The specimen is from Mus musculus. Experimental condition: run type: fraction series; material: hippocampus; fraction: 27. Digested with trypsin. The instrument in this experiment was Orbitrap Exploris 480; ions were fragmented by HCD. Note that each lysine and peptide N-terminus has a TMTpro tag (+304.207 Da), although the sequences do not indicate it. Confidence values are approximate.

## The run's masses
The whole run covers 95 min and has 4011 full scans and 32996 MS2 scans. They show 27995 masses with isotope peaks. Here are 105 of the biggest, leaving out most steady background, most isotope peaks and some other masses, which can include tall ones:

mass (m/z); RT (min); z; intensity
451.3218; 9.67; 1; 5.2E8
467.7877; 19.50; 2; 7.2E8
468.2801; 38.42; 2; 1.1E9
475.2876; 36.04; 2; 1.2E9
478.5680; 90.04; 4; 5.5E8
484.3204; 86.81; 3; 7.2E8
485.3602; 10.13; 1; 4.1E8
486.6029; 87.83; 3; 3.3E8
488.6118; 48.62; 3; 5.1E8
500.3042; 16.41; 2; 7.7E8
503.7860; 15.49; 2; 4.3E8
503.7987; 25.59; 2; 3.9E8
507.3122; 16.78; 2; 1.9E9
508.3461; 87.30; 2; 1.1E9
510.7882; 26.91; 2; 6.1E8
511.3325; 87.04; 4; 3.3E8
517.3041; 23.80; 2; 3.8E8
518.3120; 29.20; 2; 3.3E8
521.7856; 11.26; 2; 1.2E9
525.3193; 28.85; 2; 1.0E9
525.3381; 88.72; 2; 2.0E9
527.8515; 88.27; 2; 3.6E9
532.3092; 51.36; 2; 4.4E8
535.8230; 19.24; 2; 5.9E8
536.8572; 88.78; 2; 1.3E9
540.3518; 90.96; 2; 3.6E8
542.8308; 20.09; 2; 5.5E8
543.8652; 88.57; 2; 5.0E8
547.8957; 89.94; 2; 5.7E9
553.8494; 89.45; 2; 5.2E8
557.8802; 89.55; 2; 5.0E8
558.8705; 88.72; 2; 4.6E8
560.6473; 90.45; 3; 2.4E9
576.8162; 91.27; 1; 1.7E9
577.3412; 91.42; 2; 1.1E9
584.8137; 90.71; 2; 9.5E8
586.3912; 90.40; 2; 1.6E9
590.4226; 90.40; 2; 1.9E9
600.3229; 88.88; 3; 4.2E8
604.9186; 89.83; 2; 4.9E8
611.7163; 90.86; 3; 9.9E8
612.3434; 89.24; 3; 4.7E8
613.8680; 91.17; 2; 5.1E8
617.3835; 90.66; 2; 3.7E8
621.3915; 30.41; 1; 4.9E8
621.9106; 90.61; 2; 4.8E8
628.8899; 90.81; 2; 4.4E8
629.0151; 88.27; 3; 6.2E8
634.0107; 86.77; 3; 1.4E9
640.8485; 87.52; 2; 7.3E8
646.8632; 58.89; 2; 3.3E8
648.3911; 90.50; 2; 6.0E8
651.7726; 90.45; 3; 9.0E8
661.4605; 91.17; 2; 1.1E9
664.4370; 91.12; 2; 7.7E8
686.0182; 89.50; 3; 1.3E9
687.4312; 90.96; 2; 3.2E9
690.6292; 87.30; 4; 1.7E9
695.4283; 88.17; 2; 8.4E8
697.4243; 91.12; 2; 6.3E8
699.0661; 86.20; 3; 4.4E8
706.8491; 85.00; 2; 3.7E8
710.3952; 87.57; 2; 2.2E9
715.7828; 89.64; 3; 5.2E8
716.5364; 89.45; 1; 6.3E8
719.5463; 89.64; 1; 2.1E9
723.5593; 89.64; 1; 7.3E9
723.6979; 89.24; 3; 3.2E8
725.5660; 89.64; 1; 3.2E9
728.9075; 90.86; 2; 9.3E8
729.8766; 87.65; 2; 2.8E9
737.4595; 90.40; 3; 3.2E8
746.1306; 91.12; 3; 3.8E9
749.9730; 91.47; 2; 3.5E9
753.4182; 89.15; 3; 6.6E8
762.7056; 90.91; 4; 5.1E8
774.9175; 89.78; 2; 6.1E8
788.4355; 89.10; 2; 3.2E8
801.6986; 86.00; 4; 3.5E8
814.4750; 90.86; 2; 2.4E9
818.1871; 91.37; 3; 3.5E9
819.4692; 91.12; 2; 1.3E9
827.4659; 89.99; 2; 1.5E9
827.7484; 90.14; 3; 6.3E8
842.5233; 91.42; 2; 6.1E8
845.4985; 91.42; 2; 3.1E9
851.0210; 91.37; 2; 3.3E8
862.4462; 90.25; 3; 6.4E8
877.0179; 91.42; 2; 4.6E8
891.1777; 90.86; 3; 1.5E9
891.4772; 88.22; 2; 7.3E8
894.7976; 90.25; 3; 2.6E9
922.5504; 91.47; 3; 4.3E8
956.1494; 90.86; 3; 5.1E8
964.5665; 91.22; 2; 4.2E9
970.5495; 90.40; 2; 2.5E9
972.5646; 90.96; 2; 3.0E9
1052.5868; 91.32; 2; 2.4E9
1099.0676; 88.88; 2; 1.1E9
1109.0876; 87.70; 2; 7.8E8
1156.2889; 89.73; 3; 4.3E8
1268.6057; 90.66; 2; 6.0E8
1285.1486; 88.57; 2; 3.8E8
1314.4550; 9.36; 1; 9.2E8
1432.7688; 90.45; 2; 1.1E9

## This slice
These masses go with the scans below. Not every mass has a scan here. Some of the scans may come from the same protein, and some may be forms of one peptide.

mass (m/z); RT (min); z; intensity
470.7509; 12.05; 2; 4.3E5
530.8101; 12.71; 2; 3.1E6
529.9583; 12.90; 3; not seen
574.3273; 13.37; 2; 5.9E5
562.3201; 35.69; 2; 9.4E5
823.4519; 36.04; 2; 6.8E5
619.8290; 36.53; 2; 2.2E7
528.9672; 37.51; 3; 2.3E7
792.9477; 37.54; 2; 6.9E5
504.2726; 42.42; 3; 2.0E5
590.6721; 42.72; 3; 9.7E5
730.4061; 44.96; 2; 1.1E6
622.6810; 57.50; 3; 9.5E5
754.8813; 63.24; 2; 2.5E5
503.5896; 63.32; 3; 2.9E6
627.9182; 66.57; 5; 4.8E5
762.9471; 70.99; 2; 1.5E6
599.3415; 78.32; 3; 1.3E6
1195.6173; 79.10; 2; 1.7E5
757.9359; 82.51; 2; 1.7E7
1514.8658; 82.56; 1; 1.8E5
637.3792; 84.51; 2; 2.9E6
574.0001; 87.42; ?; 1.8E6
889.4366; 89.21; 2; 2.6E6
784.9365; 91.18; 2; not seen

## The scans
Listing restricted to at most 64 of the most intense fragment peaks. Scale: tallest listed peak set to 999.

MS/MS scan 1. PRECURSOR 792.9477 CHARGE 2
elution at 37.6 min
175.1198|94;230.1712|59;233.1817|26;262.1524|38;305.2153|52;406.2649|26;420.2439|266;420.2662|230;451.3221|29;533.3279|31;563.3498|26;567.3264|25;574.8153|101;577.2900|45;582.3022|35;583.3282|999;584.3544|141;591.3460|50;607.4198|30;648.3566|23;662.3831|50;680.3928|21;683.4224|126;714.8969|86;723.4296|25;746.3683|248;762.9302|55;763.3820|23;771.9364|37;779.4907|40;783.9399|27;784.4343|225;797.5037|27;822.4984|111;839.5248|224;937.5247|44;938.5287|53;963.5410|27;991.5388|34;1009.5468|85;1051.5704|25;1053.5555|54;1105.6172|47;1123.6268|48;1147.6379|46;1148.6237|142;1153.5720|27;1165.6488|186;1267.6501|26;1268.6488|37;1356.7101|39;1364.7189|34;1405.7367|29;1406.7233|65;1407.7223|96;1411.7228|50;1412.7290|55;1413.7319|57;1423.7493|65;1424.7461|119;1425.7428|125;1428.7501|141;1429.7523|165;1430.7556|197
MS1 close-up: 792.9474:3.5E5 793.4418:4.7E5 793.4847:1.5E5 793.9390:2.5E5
Peaks accounted for:
y1 175.12
y5 584.35
y7 839.52
y7^2+ 420.27
y10 1165.65
y10^2+ 583.33
b1 420.24
b4 746.37
y5-NH3 567.33
y6-NH3 723.43
y7-NH3 822.50
y8-NH3 937.52
y9-NH3 1051.57
y10-H2O 1147.64
y10-NH3 1148.62
y10-NH3^2+ 574.82
precursor-H2O^2+ 783.94
precursor-NH3^2+ 784.43
int(PNDVR) 582.30
whole tag 305.22
Interpretation: DPNDVRPIQAR (probable, 90%)

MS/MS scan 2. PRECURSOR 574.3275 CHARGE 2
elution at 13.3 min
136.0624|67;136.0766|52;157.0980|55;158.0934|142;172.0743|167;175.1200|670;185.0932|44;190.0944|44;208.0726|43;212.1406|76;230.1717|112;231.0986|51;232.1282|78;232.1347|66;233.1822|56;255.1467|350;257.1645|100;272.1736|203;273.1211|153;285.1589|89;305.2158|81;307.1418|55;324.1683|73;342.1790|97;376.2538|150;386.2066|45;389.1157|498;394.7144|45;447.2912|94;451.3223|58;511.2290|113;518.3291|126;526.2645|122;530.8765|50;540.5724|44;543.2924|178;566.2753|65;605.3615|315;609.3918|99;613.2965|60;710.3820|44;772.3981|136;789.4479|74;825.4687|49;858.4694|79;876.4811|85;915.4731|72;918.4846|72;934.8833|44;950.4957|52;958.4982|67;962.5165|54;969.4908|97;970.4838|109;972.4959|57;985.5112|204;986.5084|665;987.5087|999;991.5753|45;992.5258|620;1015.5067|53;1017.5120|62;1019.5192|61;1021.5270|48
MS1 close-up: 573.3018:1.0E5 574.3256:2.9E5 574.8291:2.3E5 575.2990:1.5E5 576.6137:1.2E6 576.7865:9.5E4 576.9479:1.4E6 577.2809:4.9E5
Peaks accounted for:
y1 175.12
y2 272.17
y5 543.29
y8 772.40
b1 376.25
b2 447.29
b3 518.33
b4 605.36
b6 789.45
b7 876.48
y1-NH3 158.09
y2-NH3 255.15
y3-NH3 342.18
y5-NH3 526.26
y6-NH3 613.30
b7-H2O 858.47
whole tag 305.22
Interpretation: AAASPSSPR (secure, 99%)

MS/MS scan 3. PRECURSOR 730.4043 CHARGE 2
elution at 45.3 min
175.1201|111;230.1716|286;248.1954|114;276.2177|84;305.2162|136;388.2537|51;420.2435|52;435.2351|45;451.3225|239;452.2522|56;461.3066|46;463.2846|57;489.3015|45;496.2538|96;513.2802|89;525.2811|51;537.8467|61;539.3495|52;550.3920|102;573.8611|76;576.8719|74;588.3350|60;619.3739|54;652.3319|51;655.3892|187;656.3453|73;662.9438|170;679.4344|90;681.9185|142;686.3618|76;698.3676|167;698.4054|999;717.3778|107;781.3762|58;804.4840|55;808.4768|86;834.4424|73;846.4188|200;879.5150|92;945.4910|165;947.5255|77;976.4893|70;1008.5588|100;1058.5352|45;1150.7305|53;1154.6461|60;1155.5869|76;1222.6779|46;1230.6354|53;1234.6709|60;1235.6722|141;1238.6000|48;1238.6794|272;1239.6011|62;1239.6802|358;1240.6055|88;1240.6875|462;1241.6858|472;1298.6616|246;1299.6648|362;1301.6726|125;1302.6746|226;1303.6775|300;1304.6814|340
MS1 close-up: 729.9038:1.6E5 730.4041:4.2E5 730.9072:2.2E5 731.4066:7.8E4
Peaks accounted for:
y1 451.32
y2 550.39
y3 679.43
y4 808.48
y5 879.52
y6 1008.56
b1 452.25
b3 652.33
b4 781.38
b3-CH4SO 588.34
b4-CH4SO 717.38
b5-CH4SO 846.42
b6-CH4SO 945.49
precursor-CH4SO^2+ 698.41
whole tag 305.22
Interpretation: M[Oxidation]EAEEVK (probable, 90%)

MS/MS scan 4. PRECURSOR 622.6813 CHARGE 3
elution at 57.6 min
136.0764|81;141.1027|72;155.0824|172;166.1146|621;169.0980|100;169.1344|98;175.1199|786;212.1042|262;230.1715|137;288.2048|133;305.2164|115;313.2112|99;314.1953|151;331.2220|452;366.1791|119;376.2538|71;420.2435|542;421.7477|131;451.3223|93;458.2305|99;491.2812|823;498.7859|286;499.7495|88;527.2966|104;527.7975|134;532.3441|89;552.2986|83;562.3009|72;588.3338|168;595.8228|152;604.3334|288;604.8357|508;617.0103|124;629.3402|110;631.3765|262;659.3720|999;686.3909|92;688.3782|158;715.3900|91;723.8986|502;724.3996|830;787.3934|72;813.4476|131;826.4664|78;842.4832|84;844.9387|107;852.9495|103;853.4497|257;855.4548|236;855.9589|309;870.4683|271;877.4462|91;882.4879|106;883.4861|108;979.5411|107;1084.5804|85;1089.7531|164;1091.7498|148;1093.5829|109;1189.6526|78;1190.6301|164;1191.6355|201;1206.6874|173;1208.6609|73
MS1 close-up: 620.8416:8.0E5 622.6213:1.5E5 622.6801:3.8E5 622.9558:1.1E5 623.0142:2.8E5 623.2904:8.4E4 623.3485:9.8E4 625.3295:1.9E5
Peaks accounted for:
y1 175.12
y2 331.22
y2^2+ 166.11
y7 842.48
y7^2+ 421.75
y9^2+ 498.79
y10^2+ 527.30
y12^2+ 604.33
y14^2+ 688.38
y15^2+ 723.90
b1 420.24
b2 491.28
b3 588.33
b4 659.37
b6 813.45
b7 870.47
y2-H2O 313.21
y2-NH3 314.20
y5-NH3 629.34
y8-NH3 882.49
y9-NH3 979.54
y11-NH3 1093.58
y12-H2O 1189.65
y12-NH3 1190.63
y12-NH3^2+ 595.82
y15-NH3^2+ 715.39
a4 631.38
precursor-NH3^3+ 617.01
int(AP-CO) 141.10
int(PG) 155.08
int(AP) 169.10
int(PGG) 212.10
int(PGGPG) 366.18
whole tag 305.22
y10^2+ 13C 527.80
y15^2+ 13C 724.40
y8-NH3 13C 883.49
y12-NH3 13C 1191.64
Interpretation: DAPAPGGPGPVLSDRR (secure, 99%)

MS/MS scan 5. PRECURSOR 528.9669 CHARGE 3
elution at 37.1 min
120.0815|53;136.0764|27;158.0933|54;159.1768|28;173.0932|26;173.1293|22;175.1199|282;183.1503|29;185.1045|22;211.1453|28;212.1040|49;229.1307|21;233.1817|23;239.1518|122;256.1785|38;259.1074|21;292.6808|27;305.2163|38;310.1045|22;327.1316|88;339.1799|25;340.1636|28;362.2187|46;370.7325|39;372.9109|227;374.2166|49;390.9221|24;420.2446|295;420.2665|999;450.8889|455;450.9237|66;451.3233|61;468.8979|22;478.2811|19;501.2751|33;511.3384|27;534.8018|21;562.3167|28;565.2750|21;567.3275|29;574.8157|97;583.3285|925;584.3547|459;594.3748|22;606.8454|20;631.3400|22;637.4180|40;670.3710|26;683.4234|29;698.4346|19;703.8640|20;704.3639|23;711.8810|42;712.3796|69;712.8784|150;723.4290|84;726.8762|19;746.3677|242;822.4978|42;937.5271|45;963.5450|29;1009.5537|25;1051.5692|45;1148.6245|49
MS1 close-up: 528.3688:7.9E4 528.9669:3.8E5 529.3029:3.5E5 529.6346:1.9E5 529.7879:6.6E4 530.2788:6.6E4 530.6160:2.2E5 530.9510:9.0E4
The same neutral mass as scan 1, at another charge. The peaks in common include that scan's b1, b4, y1, y5, y7^2+ and y10^2+.
Peaks accounted for:
y1 175.12
y3 374.22
y5 584.35
y5^2+ 292.68
y6^2+ 370.73
y7^2+ 420.27
y9^2+ 534.80
y10^2+ 583.33
b1 420.24
b3 631.34
b4 746.37
b6^2+ 501.28
b9^2+ 670.37
y1-NH3 158.09
y2-NH3 229.13
y5-NH3 567.33
y6-NH3 723.43
y6-NH3^2+ 362.22
y7-NH3 822.50
y8-NH3 937.53
y9-NH3 1051.57
y10-NH3 1148.62
y10-NH3^2+ 574.82
int(PI-CO) 183.15
int(PI) 211.15
int(PN) 212.10
int(VR) 256.18
int(PND) 327.13
whole tag 305.22
Interpretation: DPNDVRPIQAR (secure, 99%)

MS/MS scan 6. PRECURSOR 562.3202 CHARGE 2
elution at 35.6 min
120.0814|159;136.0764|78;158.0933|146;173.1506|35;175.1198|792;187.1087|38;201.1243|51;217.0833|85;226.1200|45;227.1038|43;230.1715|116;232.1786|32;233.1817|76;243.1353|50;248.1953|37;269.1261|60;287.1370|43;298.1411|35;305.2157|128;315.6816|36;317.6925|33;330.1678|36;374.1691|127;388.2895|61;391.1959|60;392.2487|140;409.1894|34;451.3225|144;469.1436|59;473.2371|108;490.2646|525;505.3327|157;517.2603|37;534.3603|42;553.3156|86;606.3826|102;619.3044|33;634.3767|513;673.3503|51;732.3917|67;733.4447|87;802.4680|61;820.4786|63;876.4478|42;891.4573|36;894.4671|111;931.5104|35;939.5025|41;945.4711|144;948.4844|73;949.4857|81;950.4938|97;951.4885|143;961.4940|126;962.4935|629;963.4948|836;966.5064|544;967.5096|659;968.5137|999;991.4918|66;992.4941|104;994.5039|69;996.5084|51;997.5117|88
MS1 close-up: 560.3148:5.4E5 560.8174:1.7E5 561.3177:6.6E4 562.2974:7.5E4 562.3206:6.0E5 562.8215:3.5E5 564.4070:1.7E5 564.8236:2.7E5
Peaks accounted for:
y1 175.12
y3 391.20
y4 490.26
y5 619.30
y6 732.39
b1 392.25
b2 505.33
b3 634.38
b4 733.44
b5 820.48
y1-NH3 158.09
y2-NH3 287.14
y3-NH3 374.17
y4-NH3 473.24
b5-H2O 802.47
b6-H2O 931.51
a3 606.38
precursor-H2O^2+ 553.32
whole tag 305.22
Interpretation: SLEVSER (secure, 99%)

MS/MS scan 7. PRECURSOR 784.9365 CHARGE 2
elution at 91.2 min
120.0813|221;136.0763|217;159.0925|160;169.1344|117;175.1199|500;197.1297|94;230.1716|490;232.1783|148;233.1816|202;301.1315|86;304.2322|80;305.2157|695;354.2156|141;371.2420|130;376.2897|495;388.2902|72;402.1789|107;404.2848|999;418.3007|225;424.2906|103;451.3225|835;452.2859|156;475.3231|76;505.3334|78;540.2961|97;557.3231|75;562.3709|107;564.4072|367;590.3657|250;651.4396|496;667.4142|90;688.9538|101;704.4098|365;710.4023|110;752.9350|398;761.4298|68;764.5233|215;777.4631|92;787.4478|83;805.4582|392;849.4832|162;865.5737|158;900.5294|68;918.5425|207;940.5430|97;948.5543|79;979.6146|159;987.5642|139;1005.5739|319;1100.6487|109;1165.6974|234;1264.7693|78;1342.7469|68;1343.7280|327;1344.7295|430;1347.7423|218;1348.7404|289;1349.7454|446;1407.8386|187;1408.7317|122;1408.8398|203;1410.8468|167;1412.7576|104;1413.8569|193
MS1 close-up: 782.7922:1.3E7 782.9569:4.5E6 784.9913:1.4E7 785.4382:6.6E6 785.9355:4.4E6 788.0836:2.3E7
Peaks accounted for:
y1 175.12
y3 371.24
y4 557.32
b1 452.29
y3-NH3 354.22
y4-NH3 540.30
b5-CH4SO 849.48
a1 424.29
precursor-CH4SO^2+ 752.94
imm. F 120.08
imm. W 159.09
whole tag 305.22
Interpretation: FSM[Oxidation]VQVWPVR (probable, 90%)

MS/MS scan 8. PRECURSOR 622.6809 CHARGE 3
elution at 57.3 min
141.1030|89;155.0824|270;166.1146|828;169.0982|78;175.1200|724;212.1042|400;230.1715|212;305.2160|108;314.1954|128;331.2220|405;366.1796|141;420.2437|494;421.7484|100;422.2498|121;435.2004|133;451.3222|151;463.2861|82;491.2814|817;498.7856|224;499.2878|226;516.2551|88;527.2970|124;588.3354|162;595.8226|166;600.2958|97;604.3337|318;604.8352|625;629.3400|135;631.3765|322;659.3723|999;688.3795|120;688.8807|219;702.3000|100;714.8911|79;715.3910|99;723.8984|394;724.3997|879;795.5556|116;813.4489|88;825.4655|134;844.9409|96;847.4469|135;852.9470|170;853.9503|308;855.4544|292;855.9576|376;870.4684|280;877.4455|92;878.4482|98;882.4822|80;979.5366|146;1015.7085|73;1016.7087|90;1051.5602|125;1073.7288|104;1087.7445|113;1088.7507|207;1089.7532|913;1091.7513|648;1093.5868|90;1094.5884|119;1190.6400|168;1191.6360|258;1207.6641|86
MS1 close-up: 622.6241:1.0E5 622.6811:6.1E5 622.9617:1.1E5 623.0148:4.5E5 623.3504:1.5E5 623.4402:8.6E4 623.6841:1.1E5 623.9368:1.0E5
The same precursor as scan 4 and at about the same time. The peaks in common include scan 4's y2, y2^2+, y7^2+, y9^2+, y10^2+, y12^2+, y14^2+ and y15^2+.
Peaks accounted for:
y1 175.12
y2 331.22
y2^2+ 166.11
y7^2+ 421.75
y9^2+ 498.79
y10^2+ 527.30
y12 1207.66
y12^2+ 604.33
y14^2+ 688.38
y15^2+ 723.90
b1 420.24
b2 491.28
b3 588.34
b4 659.37
b6 813.45
b7 870.47
y2-NH3 314.20
y4-NH3 516.26
y5-NH3 629.34
y7-NH3 825.47
y8-NH3 882.48
y9-NH3 979.54
y11-NH3 1093.59
y12-NH3 1190.64
y12-NH3^2+ 595.82
y15-H2O^2+ 714.89
y15-NH3^2+ 715.39
a2 463.29
a4 631.38
int(AP-CO) 141.10
int(PG) 155.08
int(AP) 169.10
int(PGG) 212.10
int(PGGPG) 366.18
whole tag 305.22
y9^2+ 13C 499.29
y11-NH3 13C 1094.59
Interpretation: DAPAPGGPGPVLSDRR (secure, 99%)

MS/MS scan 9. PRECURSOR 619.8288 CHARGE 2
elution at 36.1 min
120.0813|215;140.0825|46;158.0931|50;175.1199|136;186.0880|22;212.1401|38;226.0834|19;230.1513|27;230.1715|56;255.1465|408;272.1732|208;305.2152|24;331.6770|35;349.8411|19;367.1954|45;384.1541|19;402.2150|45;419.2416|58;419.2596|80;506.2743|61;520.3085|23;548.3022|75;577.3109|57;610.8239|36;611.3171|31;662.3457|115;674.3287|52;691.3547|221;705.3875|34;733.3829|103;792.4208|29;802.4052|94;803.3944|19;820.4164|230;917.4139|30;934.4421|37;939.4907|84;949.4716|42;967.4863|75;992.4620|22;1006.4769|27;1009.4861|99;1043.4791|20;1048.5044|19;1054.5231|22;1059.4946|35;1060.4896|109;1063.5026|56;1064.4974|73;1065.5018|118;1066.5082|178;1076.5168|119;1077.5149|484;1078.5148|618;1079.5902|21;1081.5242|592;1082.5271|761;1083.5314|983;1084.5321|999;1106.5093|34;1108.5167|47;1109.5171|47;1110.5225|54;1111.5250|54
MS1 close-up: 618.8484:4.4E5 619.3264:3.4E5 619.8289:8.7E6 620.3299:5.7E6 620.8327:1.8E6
Peaks accounted for:
y1 175.12
y2 272.17
y3 419.24
y4 506.27
y5 577.31
y6 691.35
b1 419.26
b2 548.30
b3 662.35
b4 733.38
b5 820.42
b6 967.49
y1-NH3 158.09
y2-NH3 255.15
y3-NH3 402.22
y6-NH3 674.33
b5-H2O 802.41
b5-NH3 803.39
b6-H2O 949.47
a2 520.31
a4 705.39
a5 792.42
a6 939.49
precursor-H2O^2+ 610.82
precursor-NH3^2+ 611.32
imm. F 120.08
whole tag 305.22
Interpretation: NENASFPR (secure, 99%)

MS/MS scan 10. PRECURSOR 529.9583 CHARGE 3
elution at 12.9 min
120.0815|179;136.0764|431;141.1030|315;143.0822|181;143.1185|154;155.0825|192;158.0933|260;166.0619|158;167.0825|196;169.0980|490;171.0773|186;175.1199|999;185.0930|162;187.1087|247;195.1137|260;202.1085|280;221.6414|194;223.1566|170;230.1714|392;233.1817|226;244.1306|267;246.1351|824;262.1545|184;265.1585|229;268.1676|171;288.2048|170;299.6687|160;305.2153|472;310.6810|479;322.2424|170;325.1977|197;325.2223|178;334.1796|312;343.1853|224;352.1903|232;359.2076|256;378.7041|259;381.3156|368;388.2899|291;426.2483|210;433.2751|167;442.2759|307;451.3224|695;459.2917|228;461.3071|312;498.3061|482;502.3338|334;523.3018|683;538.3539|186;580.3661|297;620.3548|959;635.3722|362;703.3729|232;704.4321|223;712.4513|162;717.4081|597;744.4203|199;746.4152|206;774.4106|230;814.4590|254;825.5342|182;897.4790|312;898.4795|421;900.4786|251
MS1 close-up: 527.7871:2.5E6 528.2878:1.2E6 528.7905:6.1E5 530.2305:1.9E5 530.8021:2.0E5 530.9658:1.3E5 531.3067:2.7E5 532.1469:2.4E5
Peaks accounted for:
y1 175.12
y4 426.25
y5 523.30
y5^2+ 262.15
y6 620.35
y6^2+ 310.68
y7 717.41
y7^2+ 359.21
y8 814.46
b1 442.28
b1^2+ 221.64
b2^2+ 265.16
b4 703.37
b4^2+ 352.19
b5 774.41
y1-NH3 158.09
b3-H2O^2+ 299.67
b4-H2O^2+ 343.19
b5-H2O^2+ 378.70
a5 746.42
whole tag 305.22
Interpretation: HSSSAPPPPPPGR (secure, 99%)

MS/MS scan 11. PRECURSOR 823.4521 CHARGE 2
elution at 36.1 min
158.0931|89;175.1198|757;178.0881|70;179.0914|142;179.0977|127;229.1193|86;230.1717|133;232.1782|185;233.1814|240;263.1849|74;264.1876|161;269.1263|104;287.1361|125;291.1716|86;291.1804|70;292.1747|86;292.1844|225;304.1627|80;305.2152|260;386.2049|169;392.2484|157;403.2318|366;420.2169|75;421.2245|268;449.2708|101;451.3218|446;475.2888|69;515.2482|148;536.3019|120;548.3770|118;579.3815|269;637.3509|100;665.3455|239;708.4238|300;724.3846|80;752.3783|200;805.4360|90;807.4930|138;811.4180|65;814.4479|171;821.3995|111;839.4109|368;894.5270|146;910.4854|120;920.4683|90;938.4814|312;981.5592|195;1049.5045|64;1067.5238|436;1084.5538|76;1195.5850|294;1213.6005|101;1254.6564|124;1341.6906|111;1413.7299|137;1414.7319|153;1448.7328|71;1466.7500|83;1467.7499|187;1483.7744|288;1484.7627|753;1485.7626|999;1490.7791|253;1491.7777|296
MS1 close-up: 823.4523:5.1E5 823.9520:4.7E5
Peaks accounted for:
y1 451.32
y2 579.38
y3 708.42
y4 807.49
y5 894.53
y6 981.56
y9 1254.66
b1 392.25
b2 449.27
b3 536.30
b4 665.35
b5 752.38
b6 839.41
b7 938.48
b8 1067.52
b9 1195.59
b6-H2O 821.40
b7-H2O 920.47
b8-H2O 1049.50
a4 637.35
a5 724.38
a6 811.42
a7 910.49
precursor-H2O^2+ 814.45
whole tag 305.22
Interpretation: SGSESSVEQK (secure, 99%)

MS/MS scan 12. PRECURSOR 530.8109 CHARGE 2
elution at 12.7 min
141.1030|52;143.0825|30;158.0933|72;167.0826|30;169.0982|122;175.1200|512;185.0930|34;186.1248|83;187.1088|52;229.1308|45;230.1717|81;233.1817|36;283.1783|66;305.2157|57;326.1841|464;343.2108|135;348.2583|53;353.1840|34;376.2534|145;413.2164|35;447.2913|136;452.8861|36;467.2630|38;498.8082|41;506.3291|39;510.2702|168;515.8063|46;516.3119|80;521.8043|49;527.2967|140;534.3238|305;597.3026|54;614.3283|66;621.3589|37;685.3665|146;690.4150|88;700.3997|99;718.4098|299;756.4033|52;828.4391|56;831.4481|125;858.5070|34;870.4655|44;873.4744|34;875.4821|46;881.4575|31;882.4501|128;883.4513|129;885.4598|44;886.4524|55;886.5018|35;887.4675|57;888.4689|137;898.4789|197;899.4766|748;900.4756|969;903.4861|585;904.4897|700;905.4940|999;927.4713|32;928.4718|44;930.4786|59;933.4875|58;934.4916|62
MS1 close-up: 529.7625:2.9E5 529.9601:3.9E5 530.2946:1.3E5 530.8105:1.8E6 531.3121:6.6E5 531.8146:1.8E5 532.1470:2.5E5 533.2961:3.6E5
Peaks accounted for:
y1 175.12
y3 343.21
y5 527.30
y6 614.33
y7 685.37
b1 376.25
b2 447.29
b3 534.32
b5 718.41
b7 886.50
y1-NH3 158.09
y2-NH3 229.13
y3-NH3 326.18
y4-NH3 413.22
y5-NH3 510.27
y6-NH3 597.30
b3-H2O 516.31
b5-H2O 700.40
a1 348.26
a3 506.33
a5 690.42
a7 858.51
precursor-H2O^2+ 521.80
int(PSPA) 353.18
whole tag 305.22
Interpretation: AASPSPAR (secure, 99%)

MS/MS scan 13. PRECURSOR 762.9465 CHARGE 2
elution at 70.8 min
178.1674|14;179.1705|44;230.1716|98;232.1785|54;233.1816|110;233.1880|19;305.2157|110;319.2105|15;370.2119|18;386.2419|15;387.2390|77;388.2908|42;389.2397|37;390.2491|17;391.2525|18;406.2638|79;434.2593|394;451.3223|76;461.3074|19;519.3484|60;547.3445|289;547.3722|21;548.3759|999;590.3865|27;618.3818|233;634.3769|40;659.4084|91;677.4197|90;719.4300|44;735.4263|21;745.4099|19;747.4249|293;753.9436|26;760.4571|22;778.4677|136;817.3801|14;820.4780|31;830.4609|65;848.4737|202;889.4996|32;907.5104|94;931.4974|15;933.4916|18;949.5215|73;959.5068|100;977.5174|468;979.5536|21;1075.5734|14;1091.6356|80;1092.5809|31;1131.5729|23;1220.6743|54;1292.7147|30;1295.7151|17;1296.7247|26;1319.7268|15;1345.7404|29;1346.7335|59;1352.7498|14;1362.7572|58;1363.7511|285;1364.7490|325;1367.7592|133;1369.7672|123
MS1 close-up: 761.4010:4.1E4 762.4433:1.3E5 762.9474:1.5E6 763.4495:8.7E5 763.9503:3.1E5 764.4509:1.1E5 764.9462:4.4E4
Peaks accounted for:
y1 451.32
y2 548.38
y3 677.42
y4 778.47
y5 907.51
y7 1091.64
b1 434.26
b2 547.34
b3 618.38
b4 747.42
b5 848.47
b6 977.52
y3-H2O 659.41
y4-H2O 760.46
y5-H2O 889.50
b5-H2O 830.46
b6-H2O 959.51
a1 406.26
a2 519.35
a3 590.39
a4 719.43
a5 820.48
a6 949.52
precursor-H2O^2+ 753.94
whole tag 305.22
Interpretation: ELAETEPK (secure, 99%)

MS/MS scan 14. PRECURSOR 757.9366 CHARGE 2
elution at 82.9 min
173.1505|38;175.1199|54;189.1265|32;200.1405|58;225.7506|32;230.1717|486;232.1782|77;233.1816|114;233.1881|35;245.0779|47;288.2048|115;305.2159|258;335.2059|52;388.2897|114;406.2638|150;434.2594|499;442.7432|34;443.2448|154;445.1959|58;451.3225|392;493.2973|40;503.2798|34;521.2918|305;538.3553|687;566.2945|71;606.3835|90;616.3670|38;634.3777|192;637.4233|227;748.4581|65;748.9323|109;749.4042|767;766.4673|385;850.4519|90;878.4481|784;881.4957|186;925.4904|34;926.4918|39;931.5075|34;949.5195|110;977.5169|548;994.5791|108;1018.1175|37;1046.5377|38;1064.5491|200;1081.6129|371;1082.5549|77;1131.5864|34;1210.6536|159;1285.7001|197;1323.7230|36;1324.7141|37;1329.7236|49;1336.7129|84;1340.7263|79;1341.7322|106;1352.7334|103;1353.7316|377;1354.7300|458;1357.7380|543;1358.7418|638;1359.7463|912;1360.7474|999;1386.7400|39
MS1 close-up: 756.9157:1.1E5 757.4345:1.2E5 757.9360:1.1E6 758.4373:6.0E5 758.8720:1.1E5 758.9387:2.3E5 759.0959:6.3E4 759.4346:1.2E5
Peaks accounted for:
y1 451.32
y2 538.36
y3 637.42
y4 766.47
y5 881.50
y6 994.58
y7 1081.61
b1 434.26
b2 521.29
b3 634.38
b4 749.40
b5 878.45
b6 977.52
b7 1064.55
y4-H2O 748.46
b2-H2O 503.28
b3-H2O 616.37
b7-H2O 1046.54
a1 406.26
a2 493.30
a3 606.38
a5 850.45
a6 949.52
precursor-H2O^2+ 748.93
int(DE) 245.08
int(SLDE) 445.20
whole tag 305.22
Interpretation: ESLDEVSK (secure, 99%)

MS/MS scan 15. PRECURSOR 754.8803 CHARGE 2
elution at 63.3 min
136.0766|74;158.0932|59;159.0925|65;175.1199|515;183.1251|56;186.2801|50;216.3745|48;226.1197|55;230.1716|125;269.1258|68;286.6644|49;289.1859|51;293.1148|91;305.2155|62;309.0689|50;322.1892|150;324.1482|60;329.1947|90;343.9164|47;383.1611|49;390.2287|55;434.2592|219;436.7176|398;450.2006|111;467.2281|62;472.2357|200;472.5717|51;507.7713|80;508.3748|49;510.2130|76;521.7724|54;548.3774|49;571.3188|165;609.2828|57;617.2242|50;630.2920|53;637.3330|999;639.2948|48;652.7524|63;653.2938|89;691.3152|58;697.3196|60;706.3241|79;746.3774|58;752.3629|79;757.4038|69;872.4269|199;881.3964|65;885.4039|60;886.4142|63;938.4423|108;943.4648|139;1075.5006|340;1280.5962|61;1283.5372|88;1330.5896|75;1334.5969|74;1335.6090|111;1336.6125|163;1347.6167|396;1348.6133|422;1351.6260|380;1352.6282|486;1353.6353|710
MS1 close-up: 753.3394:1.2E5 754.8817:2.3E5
Peaks accounted for:
y1 175.12
y3 467.23
y5 637.33
y6 752.36
y7 938.44
y8 1075.50
b1 434.26
b2 571.32
b3 757.40
b4 872.43
b4^2+ 436.72
b5 943.46
b5^2+ 472.24
b6^2+ 521.77
y1-NH3 158.09
y3-NH3 450.20
int(YE) 293.11
int(HW) 324.15
int(HWDA) 510.21
imm. Y 136.08
imm. W 159.09
whole tag 305.22
Interpretation: EHWDAVYER (secure, 99%)

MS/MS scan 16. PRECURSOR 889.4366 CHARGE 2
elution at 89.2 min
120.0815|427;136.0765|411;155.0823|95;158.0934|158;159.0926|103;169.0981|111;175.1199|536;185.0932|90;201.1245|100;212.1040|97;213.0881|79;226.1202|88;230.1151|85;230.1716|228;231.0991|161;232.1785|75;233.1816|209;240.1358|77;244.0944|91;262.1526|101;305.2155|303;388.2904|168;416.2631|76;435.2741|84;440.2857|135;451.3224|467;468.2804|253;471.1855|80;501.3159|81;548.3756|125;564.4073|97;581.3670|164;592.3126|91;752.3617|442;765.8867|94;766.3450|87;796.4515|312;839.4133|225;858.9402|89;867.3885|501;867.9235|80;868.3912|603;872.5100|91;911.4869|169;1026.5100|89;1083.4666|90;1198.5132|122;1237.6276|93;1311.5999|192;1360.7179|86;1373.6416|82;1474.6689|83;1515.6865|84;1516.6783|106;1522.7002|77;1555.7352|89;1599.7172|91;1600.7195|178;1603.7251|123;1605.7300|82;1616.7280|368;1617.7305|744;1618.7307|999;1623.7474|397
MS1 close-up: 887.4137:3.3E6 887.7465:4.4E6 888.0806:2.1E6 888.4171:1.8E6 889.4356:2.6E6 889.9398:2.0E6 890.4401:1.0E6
Peaks accounted for:
y6 752.36
y7 867.39
y9 1083.47
b1 468.28
b2 581.37
b4 796.45
b5 911.49
b6 1026.51
y2-H2O 231.10
a1 440.29
imm. F 120.08
imm. Y 136.08
whole tag 305.22
Interpretation: YLNTDDRAFEET (secure, 99%)

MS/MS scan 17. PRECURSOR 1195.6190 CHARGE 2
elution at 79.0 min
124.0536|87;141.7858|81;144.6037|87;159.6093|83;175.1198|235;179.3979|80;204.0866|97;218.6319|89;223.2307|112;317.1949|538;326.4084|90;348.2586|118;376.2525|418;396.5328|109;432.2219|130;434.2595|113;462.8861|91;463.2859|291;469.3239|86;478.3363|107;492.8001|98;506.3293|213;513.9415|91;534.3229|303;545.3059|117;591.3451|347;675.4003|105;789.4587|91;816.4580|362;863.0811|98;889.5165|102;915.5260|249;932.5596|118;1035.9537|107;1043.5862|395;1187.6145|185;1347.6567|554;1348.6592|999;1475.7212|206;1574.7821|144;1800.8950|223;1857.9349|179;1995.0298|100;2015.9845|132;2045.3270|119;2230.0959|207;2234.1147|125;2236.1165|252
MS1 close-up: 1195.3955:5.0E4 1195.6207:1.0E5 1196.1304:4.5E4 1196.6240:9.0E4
Peaks accounted for:
y1 175.12
y3 317.19
y4 432.22
y5 545.31
y14 1347.66
y15 1475.72
y16 1574.78
b1 376.25
b2 463.29
b3 534.32
b4 591.35
b6 816.46
b7 915.53
b8 1043.59
a1 348.26
a3 506.33
Interpretation: ASAGPQVQPSTSASSANLDAAR (secure, 99%)

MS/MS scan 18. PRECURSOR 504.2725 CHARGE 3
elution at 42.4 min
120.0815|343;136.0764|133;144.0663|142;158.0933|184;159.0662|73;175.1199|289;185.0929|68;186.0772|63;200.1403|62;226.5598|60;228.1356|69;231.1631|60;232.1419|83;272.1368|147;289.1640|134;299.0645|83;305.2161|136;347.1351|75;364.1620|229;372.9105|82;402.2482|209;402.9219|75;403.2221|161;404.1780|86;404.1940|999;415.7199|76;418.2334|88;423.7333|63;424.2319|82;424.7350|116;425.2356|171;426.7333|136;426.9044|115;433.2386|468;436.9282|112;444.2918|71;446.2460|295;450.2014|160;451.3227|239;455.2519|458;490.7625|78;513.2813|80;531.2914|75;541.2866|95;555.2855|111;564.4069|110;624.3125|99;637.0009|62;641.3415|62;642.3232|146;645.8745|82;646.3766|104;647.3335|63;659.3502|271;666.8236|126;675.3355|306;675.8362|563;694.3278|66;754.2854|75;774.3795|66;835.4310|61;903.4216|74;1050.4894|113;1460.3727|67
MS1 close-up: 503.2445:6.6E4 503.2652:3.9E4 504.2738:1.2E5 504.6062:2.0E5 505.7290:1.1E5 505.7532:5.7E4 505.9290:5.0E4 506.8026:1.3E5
Peaks accounted for:
y1 175.12
y2 232.14
y3 289.16
y4 402.25
y5 531.29
y6 659.35
y7 774.38
y8 903.42
y9 1050.49
b1^2+ 231.16
b4^2+ 426.73
b5^2+ 490.76
b6^2+ 555.29
y1-NH3 158.09
y3-NH3 272.14
y5-H2O 513.28
y6-H2O 641.34
y6-NH3 642.32
b4-NH3 835.43
int(LGG) 228.14
imm. F 120.08
whole tag 305.22
Interpretation: RFEDQELGGR (secure, 99%)

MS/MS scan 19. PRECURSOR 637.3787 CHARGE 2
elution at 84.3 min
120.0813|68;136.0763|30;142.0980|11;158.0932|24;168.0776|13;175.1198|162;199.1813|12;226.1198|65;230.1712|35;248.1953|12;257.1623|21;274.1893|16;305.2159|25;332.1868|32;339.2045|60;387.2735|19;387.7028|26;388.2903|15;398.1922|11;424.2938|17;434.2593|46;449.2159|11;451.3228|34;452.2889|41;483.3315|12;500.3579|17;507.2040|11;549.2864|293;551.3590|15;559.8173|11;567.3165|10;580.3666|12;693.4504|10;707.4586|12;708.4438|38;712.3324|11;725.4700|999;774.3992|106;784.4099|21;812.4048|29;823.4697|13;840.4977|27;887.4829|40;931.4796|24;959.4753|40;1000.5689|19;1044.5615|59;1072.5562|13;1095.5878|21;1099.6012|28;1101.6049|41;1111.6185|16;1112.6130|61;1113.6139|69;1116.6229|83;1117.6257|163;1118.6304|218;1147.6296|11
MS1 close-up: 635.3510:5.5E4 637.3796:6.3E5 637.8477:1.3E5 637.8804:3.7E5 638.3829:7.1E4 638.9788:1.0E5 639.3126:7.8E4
Peaks accounted for:
y1 175.12
y2 274.19
y3 387.27
y4 500.36
y6 725.47
y7 840.50
b1 434.26
b2 549.29
b4 774.40
b5 887.48
b6 1000.57
y1-NH3 158.09
y2-NH3 257.16
y4-NH3 483.33
y6-NH3 708.44
y7-NH3 823.47
int(PQ) 226.12
int(PQL) 339.20
int(PQLL) 452.29
int(PQLLV) 551.36
whole tag 305.22
Interpretation: EDPQLLVR (secure, 99%)

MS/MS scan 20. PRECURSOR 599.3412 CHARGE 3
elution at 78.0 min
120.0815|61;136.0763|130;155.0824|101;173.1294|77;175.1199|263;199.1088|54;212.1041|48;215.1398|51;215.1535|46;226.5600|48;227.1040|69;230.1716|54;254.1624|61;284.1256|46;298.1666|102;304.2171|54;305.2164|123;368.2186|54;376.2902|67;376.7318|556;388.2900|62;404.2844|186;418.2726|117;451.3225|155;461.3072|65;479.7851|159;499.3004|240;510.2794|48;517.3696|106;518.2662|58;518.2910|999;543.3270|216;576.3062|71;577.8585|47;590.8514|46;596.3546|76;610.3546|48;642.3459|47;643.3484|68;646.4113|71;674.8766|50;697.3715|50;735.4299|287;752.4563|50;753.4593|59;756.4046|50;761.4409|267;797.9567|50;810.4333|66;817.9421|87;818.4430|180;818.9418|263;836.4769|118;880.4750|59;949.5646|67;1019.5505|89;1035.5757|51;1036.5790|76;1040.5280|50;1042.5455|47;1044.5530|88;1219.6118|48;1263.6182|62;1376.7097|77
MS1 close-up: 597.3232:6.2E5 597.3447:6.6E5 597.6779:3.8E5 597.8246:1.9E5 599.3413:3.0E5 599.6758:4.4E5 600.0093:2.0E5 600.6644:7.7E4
Peaks accounted for:
y1 175.12
y4 499.30
y6 752.46
y6^2+ 376.73
y9 1035.58
y9^2+ 518.29
b1 404.28
b2 517.37
b3 646.41
b4 761.44
b7 1044.55
y6-NH3 735.43
y6-NH3^2+ 368.22
a1 376.29
int(GP) 155.08
int(PE-CO) 199.11
int(PN) 212.10
int(PE) 227.10
int(PR) 254.16
int(GPE) 284.13
whole tag 305.22
Interpretation: VIEDGPEPRPNLR (secure, 99%)

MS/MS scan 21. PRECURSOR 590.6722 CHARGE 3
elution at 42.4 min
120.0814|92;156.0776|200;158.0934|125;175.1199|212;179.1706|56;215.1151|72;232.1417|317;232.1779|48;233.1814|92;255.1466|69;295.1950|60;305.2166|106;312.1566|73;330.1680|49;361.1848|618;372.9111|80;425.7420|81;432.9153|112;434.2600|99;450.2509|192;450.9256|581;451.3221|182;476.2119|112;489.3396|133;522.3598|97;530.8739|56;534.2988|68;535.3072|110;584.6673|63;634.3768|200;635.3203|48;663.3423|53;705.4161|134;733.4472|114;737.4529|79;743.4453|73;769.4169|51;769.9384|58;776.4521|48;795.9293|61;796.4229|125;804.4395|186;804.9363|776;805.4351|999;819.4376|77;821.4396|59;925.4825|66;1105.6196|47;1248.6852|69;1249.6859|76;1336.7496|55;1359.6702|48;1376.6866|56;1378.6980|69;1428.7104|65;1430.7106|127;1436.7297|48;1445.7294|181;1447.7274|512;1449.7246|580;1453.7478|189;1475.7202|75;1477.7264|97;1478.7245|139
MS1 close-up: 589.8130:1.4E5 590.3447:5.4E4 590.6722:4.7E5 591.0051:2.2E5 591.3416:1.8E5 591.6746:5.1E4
Peaks accounted for:
y1 175.12
y2 232.14
y3 361.18
y4 476.21
y9 1336.75
b1 434.26
b2 535.31
b3 634.38
b4 733.45
b7^2+ 705.42
b8^2+ 769.94
y1-NH3 158.09
y2-NH3 215.12
precursor-H2O^3+ 584.67
int(VKED) 776.45
whole tag 305.22
Interpretation: ETVVKEDEGR (secure, 99%)

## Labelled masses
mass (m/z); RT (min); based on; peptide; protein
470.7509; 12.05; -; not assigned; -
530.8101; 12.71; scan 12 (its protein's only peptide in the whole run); AASPSPAR; Camsap3 (rests on one peptide)
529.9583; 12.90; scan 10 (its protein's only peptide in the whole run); HSSSAPPPPPPGR; Wipf2 (rests on one peptide)
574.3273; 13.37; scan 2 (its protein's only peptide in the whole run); AAASPSSPR; Kndc1 (rests on one peptide)
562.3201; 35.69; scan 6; SLEVSER; Prkar2b
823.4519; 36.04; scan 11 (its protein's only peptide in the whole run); SGSESSVEQK; Srrm2 (rests on one peptide)
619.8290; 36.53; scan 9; NENASFPR; Rtn4
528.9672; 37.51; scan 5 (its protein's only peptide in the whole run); DPNDVRPIQAR; Pnn (rests on one peptide)
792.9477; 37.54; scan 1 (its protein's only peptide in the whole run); DPNDVRPIQAR; Pnn (rests on one peptide)
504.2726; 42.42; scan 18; RFEDQELGGR; Baz1b
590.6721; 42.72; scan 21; ETVVKEDEGR; Baz1b
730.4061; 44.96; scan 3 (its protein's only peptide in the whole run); M[Oxidation]EAEEVK; Hmgn5 (rests on one peptide)
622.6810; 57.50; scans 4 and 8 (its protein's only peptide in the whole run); DAPAPGGPGPVLSDRR; Dennd4b (rests on one peptide)
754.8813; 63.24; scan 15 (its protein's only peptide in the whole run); EHWDAVYER; Eef1akmt2 (rests on one peptide)
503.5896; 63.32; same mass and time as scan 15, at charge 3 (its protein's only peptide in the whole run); EHWDAVYER; Eef1akmt2 (rests on one peptide)
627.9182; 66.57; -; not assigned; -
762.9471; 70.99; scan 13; ELAETEPK; Smc3
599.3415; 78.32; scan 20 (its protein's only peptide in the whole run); VIEDGPEPRPNLR; Aqr (rests on one peptide)
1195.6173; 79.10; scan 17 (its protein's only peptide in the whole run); ASAGPQVQPSTSASSANLDAAR; Znf830 (rests on one peptide)
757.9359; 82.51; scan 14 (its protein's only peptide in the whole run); ESLDEVSK; Timm44 (rests on one peptide)
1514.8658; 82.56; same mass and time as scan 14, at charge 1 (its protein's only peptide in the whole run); ESLDEVSK; Timm44 (rests on one peptide)
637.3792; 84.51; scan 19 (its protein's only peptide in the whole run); EDPQLLVR; Ache (rests on one peptide)
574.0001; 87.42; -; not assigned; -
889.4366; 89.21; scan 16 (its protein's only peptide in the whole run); YLNTDDRAFEET; Napepld (rests on one peptide)
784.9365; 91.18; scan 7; FSM[Oxidation]VQVWPVR; Atp6v1a

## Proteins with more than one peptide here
- Scans 18 and 21: 2 peptides of Tyrosine-protein kinase BAZ1B (Baz1b, Q9Z277). These scans cover residues 177-186 and 580-589 of its 1479 residues.